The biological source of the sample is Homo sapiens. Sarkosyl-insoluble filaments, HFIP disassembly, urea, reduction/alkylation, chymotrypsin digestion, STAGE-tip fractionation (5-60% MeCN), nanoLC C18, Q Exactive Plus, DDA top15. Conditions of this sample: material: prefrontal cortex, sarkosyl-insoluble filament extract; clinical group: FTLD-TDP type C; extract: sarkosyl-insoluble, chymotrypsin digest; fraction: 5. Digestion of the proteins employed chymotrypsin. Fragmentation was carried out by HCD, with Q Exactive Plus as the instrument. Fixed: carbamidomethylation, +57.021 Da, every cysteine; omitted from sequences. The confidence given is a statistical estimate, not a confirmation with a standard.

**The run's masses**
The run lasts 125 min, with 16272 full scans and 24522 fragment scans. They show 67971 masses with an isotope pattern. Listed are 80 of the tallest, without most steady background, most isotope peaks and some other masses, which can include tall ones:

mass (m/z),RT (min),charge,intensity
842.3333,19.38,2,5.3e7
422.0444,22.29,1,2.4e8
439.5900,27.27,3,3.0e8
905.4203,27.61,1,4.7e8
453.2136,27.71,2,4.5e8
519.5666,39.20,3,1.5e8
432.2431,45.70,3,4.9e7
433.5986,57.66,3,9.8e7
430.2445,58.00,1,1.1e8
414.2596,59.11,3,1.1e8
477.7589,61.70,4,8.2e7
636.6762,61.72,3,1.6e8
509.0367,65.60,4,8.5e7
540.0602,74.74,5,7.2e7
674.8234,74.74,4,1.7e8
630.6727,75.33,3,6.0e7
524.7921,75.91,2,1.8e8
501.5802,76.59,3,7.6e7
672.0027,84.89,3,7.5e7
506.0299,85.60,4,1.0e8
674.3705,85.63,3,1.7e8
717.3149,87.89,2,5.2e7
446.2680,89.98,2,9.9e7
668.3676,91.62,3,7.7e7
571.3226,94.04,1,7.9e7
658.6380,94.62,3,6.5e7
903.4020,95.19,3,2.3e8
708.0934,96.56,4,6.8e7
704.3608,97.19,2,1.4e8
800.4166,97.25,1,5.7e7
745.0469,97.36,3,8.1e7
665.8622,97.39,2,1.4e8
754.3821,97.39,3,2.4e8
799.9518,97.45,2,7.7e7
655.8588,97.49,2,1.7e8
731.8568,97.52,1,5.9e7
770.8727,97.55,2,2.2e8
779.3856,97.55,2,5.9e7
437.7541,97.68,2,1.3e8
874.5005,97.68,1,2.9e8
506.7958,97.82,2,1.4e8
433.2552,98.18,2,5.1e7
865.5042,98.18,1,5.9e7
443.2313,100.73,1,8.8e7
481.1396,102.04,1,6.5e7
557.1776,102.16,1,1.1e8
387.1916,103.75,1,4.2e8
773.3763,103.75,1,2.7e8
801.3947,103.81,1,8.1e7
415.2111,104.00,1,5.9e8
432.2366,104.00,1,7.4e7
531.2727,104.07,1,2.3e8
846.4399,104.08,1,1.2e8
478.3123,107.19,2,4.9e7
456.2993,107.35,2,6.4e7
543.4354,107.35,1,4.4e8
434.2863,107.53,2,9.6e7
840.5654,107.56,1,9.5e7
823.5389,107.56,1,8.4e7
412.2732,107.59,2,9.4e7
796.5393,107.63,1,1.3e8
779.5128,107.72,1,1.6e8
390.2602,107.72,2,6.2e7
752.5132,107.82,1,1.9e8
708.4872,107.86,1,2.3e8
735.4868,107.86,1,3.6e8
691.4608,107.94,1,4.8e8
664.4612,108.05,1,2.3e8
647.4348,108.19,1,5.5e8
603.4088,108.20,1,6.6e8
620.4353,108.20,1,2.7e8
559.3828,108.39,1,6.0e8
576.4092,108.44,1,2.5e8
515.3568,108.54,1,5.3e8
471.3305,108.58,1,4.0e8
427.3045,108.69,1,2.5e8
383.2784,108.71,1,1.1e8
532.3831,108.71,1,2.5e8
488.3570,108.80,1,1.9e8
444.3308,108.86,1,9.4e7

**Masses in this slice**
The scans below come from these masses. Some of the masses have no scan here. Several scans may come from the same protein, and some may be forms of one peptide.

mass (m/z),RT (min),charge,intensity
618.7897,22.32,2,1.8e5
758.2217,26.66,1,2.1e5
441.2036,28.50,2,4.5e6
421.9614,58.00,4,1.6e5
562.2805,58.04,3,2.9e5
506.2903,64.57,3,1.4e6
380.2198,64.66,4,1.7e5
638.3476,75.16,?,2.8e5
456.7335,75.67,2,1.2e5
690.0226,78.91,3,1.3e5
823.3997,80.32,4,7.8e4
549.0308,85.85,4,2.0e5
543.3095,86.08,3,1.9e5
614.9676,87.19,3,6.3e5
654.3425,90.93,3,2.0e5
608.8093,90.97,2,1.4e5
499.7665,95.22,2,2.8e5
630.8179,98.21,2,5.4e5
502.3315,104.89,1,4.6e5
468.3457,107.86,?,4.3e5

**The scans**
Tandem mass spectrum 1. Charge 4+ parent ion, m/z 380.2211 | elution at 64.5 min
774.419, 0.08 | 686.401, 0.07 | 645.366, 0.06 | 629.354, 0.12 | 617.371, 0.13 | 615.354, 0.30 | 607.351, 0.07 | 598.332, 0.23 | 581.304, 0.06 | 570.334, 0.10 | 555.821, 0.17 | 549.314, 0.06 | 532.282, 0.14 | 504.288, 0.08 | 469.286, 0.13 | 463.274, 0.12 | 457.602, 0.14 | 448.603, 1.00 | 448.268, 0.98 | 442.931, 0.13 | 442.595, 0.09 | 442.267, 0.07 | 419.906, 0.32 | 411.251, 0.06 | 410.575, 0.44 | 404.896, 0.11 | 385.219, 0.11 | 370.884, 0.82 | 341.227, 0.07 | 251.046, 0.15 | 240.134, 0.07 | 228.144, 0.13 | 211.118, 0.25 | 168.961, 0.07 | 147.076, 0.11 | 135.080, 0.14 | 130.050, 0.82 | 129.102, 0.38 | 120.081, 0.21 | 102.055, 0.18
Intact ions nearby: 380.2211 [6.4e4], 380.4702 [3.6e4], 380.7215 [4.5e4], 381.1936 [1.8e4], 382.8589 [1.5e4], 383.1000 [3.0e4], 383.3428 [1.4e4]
Labelled peaks: {"y1": 147.076, "y10(2+)": 645.366, "b2": 228.144, "b3": 341.227, "b4": 469.286, "b5": 598.332, "b9(2+)": 555.821, "b9(3+)": 370.884, "b10(2+)": 629.354, "b10(3+)": 419.906, "b11(3+)": 457.602, "y1-NH3": 130.050, "y6-NH3": 774.419, "b2-NH3": 211.118, "b5-NH3": 581.304, "b7-H2O(2+)": 411.251, "a5": 570.334, "int(LDR)": 385.219, "imm. E": 102.055, "imm. F": 120.081}
Ranking: {"ARIQEKLDRFLQ at M+1": 0.99}
Source protein: Glycogenin-2 (GYG2, O15488)

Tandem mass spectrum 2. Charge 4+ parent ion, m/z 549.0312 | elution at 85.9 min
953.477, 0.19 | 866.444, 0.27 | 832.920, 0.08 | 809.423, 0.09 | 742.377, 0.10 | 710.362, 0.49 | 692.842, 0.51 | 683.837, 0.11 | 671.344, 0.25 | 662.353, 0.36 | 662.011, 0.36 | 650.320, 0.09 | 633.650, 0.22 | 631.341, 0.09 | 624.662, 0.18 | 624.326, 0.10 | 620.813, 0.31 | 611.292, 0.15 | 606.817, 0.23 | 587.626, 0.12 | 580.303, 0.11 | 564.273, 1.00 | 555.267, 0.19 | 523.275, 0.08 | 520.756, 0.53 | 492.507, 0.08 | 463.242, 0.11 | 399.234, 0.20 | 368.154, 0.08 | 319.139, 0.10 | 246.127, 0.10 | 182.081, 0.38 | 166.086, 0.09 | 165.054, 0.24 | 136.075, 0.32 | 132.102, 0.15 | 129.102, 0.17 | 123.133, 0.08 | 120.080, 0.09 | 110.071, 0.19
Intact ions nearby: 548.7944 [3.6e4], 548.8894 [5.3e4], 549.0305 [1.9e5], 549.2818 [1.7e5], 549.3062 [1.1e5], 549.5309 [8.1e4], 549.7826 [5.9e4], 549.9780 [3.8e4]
Labelled peaks: {"y1": 182.081, "y4": 611.292, "y5": 710.362, "y6": 809.423, "y7": 866.444, "y8": 953.477, "b3": 399.234, "b8(2+)": 463.242, "b9(2+)": 520.756, "b10(2+)": 564.273, "b11(2+)": 620.813, "b13(2+)": 692.842, "b14(2+)": 742.377, "b16(3+)": 580.303, "b17(3+)": 633.650, "b18(3+)": 671.344, "b10-H2O(2+)": 555.267, "b13-H2O(2+)": 683.837, "imm. Y": 136.075}
Ranking: {"RIEPRSADDSLSGVVRCLY": 0.99}
Source protein: Lethal(2) giant larvae protein homolog 1 (LLGL1, Q15334)

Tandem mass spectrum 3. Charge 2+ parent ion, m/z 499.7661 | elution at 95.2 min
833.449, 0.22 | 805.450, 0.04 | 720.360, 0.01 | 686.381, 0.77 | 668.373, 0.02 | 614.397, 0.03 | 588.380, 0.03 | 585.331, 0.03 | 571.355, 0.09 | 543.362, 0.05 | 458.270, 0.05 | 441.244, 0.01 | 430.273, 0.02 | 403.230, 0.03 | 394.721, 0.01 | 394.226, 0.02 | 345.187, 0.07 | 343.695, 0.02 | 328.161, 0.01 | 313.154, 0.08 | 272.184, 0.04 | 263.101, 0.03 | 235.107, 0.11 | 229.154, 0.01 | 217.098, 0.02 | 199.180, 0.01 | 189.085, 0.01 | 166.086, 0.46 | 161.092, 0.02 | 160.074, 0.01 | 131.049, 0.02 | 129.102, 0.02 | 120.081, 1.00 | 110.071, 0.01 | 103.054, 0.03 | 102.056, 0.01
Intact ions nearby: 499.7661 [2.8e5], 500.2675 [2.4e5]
Labelled peaks: {"y1": 166.086, "y2": 313.154, "b2": 189.085, "b3": 345.187, "b4": 458.270, "b5": 571.355, "b6": 686.381, "b6(2+)": 343.695, "b7": 833.449, "b3-NH3": 328.161, "b4-NH3": 441.244, "b6-H2O": 668.373, "a2": 161.092, "a4": 430.273, "a5": 543.362, "a7": 805.450, "int(DF-CO)": 235.107, "int(DF)": 263.101, "imm. F": 120.081}
Ranking: {"TSRIIDFF": 0.99}
Source protein: Lethal(2) giant larvae protein homolog 1 (LLGL1, Q15334)

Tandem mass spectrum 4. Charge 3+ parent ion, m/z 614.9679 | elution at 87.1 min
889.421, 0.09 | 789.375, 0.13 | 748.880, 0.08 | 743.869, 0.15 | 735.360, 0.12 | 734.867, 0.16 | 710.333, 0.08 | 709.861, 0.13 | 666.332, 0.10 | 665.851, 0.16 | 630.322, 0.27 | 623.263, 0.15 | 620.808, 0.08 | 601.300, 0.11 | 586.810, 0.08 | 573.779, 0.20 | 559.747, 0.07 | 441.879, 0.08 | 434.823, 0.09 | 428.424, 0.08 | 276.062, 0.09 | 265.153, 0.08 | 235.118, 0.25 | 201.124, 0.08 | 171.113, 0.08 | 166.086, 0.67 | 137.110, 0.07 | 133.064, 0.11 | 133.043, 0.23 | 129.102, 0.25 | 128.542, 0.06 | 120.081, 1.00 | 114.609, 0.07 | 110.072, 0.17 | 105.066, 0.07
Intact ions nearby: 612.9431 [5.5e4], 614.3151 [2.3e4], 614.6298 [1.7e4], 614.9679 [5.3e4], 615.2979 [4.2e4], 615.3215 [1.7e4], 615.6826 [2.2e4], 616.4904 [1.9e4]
Labelled peaks: {"y1": 166.086, "y2": 265.153, "b7": 889.421, "b10(2+)": 573.779, "b11(2+)": 630.322, "b12(2+)": 665.851, "b14(2+)": 789.375, "y7-H2O": 735.360, "int(GI)": 171.113, "int(IS)": 201.124, "imm. F": 120.081, "imm. C(cam)": 133.043}
Ranking: {"SCIRKEDISGIASCVF at M+1": 0.90}
Source protein: Lethal(2) giant larvae protein homolog 1 (LLGL1, Q15334)

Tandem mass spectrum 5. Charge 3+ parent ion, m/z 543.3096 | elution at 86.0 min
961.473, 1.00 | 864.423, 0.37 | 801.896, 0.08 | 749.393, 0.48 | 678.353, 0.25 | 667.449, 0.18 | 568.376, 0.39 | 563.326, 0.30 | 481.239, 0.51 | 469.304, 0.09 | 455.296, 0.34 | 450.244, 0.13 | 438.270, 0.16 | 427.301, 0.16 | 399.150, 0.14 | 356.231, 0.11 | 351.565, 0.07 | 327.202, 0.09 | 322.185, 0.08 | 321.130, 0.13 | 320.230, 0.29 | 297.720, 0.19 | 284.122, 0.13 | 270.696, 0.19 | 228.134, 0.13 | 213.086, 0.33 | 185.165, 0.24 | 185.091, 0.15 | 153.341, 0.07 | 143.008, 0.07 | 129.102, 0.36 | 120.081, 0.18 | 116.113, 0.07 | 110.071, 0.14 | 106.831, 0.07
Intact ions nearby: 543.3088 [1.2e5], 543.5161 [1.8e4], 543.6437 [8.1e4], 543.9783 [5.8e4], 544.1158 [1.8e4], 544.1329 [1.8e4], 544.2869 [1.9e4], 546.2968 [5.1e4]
Labelled peaks: {"y2": 322.185, "y3": 450.244, "y4": 563.326, "y5": 678.353, "y6": 749.393, "y7": 864.423, "y8": 961.473, "y8(2+)": 481.239, "b4": 455.296, "b5": 568.376, "b6": 667.449, "b4-NH3": 438.270, "a2": 185.165, "a4": 427.301, "int(PD-CO)": 185.091, "int(PD)": 213.086, "int(NL)": 228.134, "int(PDA)": 284.122, "int(NLV)": 327.202, "int(PDAD)": 399.150, "imm. F": 120.081}
Ranking: {"VIKNLVPDADIQRF": 0.99}
Source protein: Phytanoyl-CoA dioxygenase, peroxisomal (PHYH, O14832)

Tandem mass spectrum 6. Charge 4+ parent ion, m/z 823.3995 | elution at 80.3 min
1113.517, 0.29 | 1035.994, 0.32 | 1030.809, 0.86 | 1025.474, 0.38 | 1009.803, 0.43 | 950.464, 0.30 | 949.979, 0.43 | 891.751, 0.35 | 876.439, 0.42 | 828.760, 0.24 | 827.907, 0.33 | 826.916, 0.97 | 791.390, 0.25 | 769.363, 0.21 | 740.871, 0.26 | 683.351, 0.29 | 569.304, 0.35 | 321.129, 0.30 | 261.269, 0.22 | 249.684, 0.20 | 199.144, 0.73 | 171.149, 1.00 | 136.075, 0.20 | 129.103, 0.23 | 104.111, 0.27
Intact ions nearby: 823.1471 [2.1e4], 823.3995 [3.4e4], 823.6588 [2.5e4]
Labelled peaks: {"y10(2+)": 569.304, "y12(2+)": 683.351, "y13(2+)": 740.871, "y14(2+)": 791.390, "y15(2+)": 826.916, "y16(2+)": 876.439, "y17(2+)": 949.979, "y19(2+)": 1035.994, "y29(3+)": 1030.809, "b2": 199.144, "b15(2+)": 769.363, "a2": 171.149, "imm. Y": 136.075}
Ranking: {"VVTGNM[+15.9949]GSNDKVGDFVATDLDTGRPSTTVRY at M+2": 0.75, "VVTGN[+0.9840]M[+15.9949]GSNDKVGDFVATDLDTGRPSTTVRY at M+1": 0.05, "VVTGNM[+15.9949]GSN[+0.9840]DKVGDFVATDLDTGRPSTTVRY at M+1": 0.05}
The extra dalton could be deamidation or an isotope peak.
Source protein: Desmoglein-1 (DSG1, Q02413), a common contaminant

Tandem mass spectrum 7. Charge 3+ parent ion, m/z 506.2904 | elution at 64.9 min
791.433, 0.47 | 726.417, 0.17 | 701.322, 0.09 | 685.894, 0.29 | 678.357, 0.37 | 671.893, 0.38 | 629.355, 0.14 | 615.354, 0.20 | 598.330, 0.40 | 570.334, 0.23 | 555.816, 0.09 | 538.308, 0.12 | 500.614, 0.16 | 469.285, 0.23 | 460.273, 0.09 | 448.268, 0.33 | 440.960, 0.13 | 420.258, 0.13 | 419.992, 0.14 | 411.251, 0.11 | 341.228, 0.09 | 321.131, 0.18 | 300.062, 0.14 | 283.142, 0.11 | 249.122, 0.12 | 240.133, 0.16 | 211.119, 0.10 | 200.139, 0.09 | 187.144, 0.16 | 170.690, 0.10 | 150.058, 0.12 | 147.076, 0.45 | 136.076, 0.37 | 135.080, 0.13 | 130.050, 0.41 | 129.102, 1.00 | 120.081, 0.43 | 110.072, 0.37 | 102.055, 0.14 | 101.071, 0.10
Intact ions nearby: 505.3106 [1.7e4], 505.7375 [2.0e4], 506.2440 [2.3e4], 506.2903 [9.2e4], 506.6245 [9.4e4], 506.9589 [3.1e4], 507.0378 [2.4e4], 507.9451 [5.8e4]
Labelled peaks: {"y1": 147.076, "y5": 678.357, "y6": 791.433, "y7(2+)": 460.273, "b3": 341.228, "b4": 469.285, "b5": 598.330, "b6": 726.417, "b7(2+)": 420.258, "b9(2+)": 555.816, "b10(2+)": 629.355, "b11(2+)": 685.894, "y1-NH3": 130.050, "b2-NH3": 211.119, "b7-H2O(2+)": 411.251, "a5": 570.334, "p-NH3(3+)": 500.614, "imm. Q": 101.071, "imm. E": 102.055, "imm. F": 120.081}
Ranking: {"ARIQEKLDRFLQ": 0.99}
Source protein: Glycogenin-2 (GYG2, O15488)

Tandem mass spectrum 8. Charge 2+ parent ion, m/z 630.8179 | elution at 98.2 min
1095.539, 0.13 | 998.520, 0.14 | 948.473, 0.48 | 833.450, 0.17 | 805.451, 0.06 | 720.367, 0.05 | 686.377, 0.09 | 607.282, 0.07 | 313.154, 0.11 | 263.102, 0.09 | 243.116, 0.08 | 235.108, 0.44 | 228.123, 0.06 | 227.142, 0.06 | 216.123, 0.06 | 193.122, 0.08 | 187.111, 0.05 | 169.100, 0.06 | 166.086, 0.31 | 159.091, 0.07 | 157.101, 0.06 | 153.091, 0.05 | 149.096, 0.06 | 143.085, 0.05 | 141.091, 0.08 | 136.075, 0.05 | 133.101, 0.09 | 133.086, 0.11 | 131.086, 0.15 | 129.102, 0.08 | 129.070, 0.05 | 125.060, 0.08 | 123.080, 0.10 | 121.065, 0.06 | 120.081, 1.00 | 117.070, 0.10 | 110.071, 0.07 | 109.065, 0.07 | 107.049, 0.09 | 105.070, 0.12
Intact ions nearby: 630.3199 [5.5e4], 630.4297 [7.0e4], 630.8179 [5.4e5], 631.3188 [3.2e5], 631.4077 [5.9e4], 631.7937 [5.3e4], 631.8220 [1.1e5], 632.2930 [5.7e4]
Relative to scan 3, the neutral mass is about 262.10 Da heavier. Recurring here: that scan's y1 and y2. Shifted by that mass: that scan's b3 to 607.282 (b5 here), b4 to 720.367 (b6 here), b5 to 833.450 (b7 here), b6 to 948.473 (b8 here), b7 to 1095.539 (b9 here).
Labelled peaks: {"y1": 166.086, "y2": 313.154, "y8": 998.520, "b2": 263.102, "b5": 607.282, "b6": 720.367, "b7": 833.450, "b8": 948.473, "b9": 1095.539, "a2": 235.108, "a7": 805.451, "imm. F": 120.081}
Ranking: {"DFTSRIIDFF": 0.99}
Source protein: Lethal(2) giant larvae protein homolog 1 (LLGL1, Q15334)

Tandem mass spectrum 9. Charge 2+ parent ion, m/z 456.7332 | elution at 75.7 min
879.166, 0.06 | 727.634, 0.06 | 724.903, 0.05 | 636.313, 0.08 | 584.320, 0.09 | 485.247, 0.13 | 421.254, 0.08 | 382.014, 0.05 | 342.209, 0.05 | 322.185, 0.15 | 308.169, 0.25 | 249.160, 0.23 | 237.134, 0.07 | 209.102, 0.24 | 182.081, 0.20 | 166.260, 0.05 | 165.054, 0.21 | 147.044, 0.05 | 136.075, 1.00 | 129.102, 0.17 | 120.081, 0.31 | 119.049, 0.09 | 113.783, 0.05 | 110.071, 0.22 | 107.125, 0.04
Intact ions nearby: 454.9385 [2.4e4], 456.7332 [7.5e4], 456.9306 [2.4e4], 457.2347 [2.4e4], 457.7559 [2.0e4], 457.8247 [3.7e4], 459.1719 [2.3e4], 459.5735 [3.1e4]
Labelled peaks: no assignments
Ranking: unassigned

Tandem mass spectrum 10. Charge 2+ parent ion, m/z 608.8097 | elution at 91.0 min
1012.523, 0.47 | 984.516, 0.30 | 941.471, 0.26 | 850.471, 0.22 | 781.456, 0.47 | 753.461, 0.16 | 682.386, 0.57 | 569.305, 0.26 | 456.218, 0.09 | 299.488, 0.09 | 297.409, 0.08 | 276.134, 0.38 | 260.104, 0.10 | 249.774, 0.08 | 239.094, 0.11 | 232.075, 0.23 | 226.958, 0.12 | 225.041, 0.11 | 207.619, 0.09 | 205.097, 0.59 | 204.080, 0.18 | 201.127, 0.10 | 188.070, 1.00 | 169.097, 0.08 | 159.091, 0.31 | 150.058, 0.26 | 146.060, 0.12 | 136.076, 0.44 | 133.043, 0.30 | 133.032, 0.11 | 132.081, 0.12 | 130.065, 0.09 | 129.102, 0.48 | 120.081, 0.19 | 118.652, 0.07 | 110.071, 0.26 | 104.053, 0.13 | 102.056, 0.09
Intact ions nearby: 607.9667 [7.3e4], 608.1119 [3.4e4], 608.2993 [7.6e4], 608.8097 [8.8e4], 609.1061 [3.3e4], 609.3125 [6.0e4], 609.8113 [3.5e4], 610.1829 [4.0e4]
Labelled peaks: {"y1": 205.097, "y2": 276.134, "b4": 456.218, "b5": 569.305, "b6": 682.386, "b7": 781.456, "b9": 1012.523, "a7": 753.461, "imm. C(cam)": 133.043, "imm. W": 159.091}
Ranking: {"RPSDLIVCAW": 0.99}
Source protein: Phytanoyl-CoA dioxygenase, peroxisomal (PHYH, O14832)

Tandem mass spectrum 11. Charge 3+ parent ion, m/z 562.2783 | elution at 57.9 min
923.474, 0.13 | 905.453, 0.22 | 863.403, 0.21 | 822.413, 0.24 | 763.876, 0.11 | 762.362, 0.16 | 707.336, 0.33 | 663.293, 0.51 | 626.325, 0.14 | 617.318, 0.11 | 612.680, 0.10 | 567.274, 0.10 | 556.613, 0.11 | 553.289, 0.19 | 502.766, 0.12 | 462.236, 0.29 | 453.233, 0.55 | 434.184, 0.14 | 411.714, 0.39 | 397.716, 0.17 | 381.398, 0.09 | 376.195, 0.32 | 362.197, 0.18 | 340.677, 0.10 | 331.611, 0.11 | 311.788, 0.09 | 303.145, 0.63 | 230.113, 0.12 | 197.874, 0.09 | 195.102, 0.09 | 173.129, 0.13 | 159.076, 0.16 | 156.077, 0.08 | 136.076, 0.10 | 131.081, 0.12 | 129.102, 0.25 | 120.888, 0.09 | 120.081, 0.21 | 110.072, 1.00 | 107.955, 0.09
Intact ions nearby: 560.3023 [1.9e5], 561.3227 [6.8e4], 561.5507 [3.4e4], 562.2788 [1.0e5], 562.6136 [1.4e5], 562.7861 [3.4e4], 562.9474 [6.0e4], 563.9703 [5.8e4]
Labelled peaks: {"y2": 303.145, "y3": 434.184, "y5": 663.293, "y6": 762.362, "y7": 863.403, "y12(2+)": 707.336, "y13(2+)": 763.876, "b2": 159.076, "b6(2+)": 340.677, "b7(2+)": 376.195, "b8": 822.413, "b8(2+)": 411.714, "b9": 923.474, "b9(2+)": 462.236, "b12(2+)": 626.325, "b9-H2O": 905.453, "b9-H2O(2+)": 453.233, "b10-H2O(2+)": 502.766, "b11-H2O(2+)": 553.289, "b12-H2O(2+)": 617.318, "a2": 131.081, "int(TQ)": 230.113, "imm. H": 110.072, "imm. F": 120.081}
Ranking: {"TGLHRDAATVTQMHF": 0.99}
Source protein: Lethal(2) giant larvae protein homolog 1 (LLGL1, Q15334)

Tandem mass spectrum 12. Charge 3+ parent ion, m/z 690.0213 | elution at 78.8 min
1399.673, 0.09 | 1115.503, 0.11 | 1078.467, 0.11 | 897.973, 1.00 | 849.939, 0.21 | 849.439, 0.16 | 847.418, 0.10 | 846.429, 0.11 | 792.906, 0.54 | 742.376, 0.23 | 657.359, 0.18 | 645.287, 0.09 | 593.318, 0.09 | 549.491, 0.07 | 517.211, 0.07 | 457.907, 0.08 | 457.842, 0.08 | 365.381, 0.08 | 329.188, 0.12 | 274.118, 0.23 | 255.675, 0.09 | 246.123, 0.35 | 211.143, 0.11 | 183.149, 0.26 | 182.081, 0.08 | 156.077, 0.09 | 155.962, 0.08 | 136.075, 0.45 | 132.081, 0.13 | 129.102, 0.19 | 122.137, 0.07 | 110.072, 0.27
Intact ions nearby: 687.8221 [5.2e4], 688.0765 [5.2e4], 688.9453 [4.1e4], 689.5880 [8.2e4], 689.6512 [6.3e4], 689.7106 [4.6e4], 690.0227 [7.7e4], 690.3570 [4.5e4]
Labelled peaks: {"y6": 657.359, "y6(2+)": 329.188, "y14(2+)": 742.376, "y15(2+)": 792.906, "y16(2+)": 849.439, "y17(2+)": 897.973, "b2": 274.118, "a2": 246.123, "int(PI-CO)": 183.149, "int(PI)": 211.143, "y16(2+)+i": 849.939}
Ranking: {"SWPITGGRN[+0.9840]LAQEPSQRGL": 0.65, "SWPITGGRNLAQ[+0.9840]EPSQRGL": 0.20}
Positional isomers that this scan does not fully resolve.
Source protein: Lethal(2) giant larvae protein homolog 1 (LLGL1, Q15334)

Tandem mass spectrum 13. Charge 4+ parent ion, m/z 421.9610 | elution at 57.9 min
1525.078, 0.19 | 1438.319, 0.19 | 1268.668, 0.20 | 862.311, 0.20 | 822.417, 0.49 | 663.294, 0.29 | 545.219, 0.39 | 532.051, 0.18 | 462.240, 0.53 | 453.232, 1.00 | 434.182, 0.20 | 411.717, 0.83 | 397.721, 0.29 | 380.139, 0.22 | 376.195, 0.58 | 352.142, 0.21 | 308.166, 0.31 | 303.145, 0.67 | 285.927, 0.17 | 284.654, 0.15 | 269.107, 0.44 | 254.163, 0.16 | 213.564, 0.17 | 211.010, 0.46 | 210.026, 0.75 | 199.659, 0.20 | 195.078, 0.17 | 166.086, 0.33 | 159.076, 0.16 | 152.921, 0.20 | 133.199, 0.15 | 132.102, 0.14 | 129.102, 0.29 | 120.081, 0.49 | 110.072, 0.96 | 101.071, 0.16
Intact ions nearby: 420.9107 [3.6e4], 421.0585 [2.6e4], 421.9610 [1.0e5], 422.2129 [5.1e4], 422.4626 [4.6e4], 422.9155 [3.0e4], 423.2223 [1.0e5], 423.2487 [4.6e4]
The same neutral mass as scan 11, at another charge and at about the same time. Recurring here: scan 11's b2, b7(2+), b8, b8(2+), b9(2+), y2, y3 and y5.
Labelled peaks: {"y1": 166.086, "y2": 303.145, "y3": 434.182, "y5": 663.294, "b2": 159.076, "b7(2+)": 376.195, "b8": 822.417, "b8(2+)": 411.717, "b9(2+)": 462.240, "y4-NH3": 545.219, "b9-H2O(2+)": 453.232, "int(MH)": 269.107, "imm. Q": 101.071, "imm. H": 110.072, "imm. F": 120.081}
Ranking: {"TGLHRDAATVTQMHF": 0.99}
Source protein: Lethal(2) giant larvae protein homolog 1 (LLGL1, Q15334)

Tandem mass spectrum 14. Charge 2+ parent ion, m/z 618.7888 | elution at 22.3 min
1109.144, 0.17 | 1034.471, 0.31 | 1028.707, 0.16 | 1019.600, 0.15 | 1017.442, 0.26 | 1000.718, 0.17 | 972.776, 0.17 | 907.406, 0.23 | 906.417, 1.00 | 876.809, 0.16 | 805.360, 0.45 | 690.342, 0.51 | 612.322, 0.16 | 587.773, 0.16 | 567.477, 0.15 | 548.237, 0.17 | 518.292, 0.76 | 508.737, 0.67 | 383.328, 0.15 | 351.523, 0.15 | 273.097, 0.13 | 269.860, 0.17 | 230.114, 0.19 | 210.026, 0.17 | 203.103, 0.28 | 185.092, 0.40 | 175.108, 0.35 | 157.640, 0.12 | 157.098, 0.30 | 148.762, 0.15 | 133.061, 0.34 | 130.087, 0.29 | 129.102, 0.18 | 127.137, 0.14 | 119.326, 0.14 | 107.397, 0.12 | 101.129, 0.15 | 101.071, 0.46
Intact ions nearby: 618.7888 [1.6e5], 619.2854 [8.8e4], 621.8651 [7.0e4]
Labelled peaks: {"y4": 518.292, "y6": 690.342, "y7": 805.360, "y8": 906.417, "y9": 1034.471, "b2": 203.103, "y9-NH3": 1017.442, "y9-H2O(2+)": 508.737, "b2-H2O": 185.092, "a2": 175.108, "int(TQ)": 230.114, "imm. Q": 101.071}
Ranking: {"TTQTDGDTREL": 0.99}
Source protein: NF-X1-type zinc finger protein NFXL1 (NFXL1, Q6ZNB6)

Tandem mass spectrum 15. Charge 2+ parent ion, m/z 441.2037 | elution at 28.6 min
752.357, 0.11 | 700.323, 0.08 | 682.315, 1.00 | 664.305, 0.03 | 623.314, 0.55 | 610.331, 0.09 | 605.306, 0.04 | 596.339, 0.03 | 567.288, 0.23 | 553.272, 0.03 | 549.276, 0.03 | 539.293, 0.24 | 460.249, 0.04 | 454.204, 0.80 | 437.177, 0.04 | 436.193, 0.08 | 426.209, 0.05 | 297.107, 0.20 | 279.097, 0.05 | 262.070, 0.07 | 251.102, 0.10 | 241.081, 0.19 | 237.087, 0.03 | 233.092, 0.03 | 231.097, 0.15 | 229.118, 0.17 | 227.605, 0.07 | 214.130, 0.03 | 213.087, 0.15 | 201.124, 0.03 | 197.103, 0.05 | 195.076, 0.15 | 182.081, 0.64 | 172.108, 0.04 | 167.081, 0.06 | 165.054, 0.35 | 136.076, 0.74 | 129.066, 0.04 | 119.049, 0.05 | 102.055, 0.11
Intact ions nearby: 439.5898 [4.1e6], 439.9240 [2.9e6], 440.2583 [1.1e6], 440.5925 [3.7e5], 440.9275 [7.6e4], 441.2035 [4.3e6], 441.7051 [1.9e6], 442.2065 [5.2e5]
Labelled peaks: {"y1": 182.081, "y2": 297.107, "y5": 623.314, "y6": 752.357, "b6": 700.323, "y2-H2O": 279.097, "y5-H2O": 605.306, "b2-H2O": 241.081, "b4-H2O": 454.204, "b4-H2O(2+)": 227.605, "b5-H2O": 567.288, "b6-H2O": 682.315, "a1": 102.055, "a2": 231.097, "int(ID-CO)": 201.124, "int(GR)": 214.130, "int(ID)": 229.118, "imm. Y": 136.076}
Ranking: {"EEGRIDY": 0.99}
Source protein: Glycogenin-2 (GYG2, O15488)

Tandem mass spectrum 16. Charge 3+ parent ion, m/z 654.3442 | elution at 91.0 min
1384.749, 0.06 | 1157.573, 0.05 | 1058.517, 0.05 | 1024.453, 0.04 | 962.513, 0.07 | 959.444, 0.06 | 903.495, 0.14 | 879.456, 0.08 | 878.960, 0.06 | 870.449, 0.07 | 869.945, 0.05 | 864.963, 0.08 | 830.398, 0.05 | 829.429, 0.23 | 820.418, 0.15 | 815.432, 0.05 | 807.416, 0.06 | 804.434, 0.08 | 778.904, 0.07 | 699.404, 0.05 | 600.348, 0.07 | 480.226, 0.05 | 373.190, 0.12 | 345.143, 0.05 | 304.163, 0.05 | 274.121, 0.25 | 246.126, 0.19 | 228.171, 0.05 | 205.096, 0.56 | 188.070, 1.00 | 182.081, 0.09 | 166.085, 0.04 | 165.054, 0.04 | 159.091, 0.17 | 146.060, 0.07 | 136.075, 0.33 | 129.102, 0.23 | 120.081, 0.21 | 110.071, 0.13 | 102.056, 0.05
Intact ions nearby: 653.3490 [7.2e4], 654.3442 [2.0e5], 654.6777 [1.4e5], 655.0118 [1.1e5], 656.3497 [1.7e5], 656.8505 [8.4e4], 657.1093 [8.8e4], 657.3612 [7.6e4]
Labelled peaks: {"y1": 205.096, "y2": 304.163, "y7": 804.434, "y8": 903.495, "b2": 274.121, "b3": 373.190, "b5": 600.348, "b7": 830.398, "b8": 959.444, "b8(2+)": 480.226, "b9": 1058.517, "b10": 1157.573, "b14(2+)": 778.904, "b15(2+)": 829.429, "b16(2+)": 878.960, "b15-H2O(2+)": 820.418, "b16-H2O(2+)": 869.945, "b16-NH3(2+)": 870.449, "a2": 246.126, "int(VK)": 228.171, "imm. E": 102.056, "imm. W": 159.091, "b16(2+)+i": 879.456}
Ranking: {"CLVKVDDEVVARTATVW": 0.99}
Source protein: RasGAP-activating-like protein 1 (RASAL1, O95294)

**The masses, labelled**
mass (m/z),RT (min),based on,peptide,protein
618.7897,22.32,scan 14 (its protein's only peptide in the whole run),TTQTDGDTREL,NFXL1 (rests on one peptide)
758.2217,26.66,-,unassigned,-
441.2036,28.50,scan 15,EEGRIDY,GYG2
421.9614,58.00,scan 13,TGLHRDAATVTQMHF,LLGL1
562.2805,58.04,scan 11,TGLHRDAATVTQMHF,LLGL1
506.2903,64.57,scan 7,ARIQEKLDRFLQ,GYG2
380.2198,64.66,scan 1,ARIQEKLDRFLQ at M+1,GYG2
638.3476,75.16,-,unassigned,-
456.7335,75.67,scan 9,unassigned,-
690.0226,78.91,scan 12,SWPITGGRN[+0.9840]LAQEPSQRGL (site uncertain),LLGL1
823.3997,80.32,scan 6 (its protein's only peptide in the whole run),VVTGNM[+15.9949]GSNDKVGDFVATDLDTGRPSTTVRY at M+2 (uncertain),"DSG1, a contaminant (rests on one peptide)"
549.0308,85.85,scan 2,RIEPRSADDSLSGVVRCLY,LLGL1
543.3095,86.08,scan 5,VIKNLVPDADIQRF,PHYH
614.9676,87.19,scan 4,SCIRKEDISGIASCVF at M+1,LLGL1
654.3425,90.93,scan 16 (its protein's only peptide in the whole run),CLVKVDDEVVARTATVW,RASAL1 (rests on one peptide)
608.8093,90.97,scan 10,RPSDLIVCAW,PHYH
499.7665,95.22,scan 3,TSRIIDFF,LLGL1
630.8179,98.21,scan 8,DFTSRIIDFF,LLGL1
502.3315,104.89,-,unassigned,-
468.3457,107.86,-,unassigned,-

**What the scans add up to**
- Scans 1, 7 and 15: 2 peptides of Glycogenin-2 (GYG2, O15488). These scans cover residues 477-483 and 490-501 of its 501 residues.
- Scans 2, 3, 4, 8, 11, 12 and 13: 6 peptides of Lethal(2) giant larvae protein homolog 1 (LLGL1, Q15334). These scans cover residues 69-83, 335-344, 429-447, 709-727 and 902-917 of its 1064 residues.
- Scans 5 and 10: 2 peptides of Phytanoyl-CoA dioxygenase, peroxisomal (PHYH, O14832). These scans cover residues 68-81 and 184-193 of its 338 residues.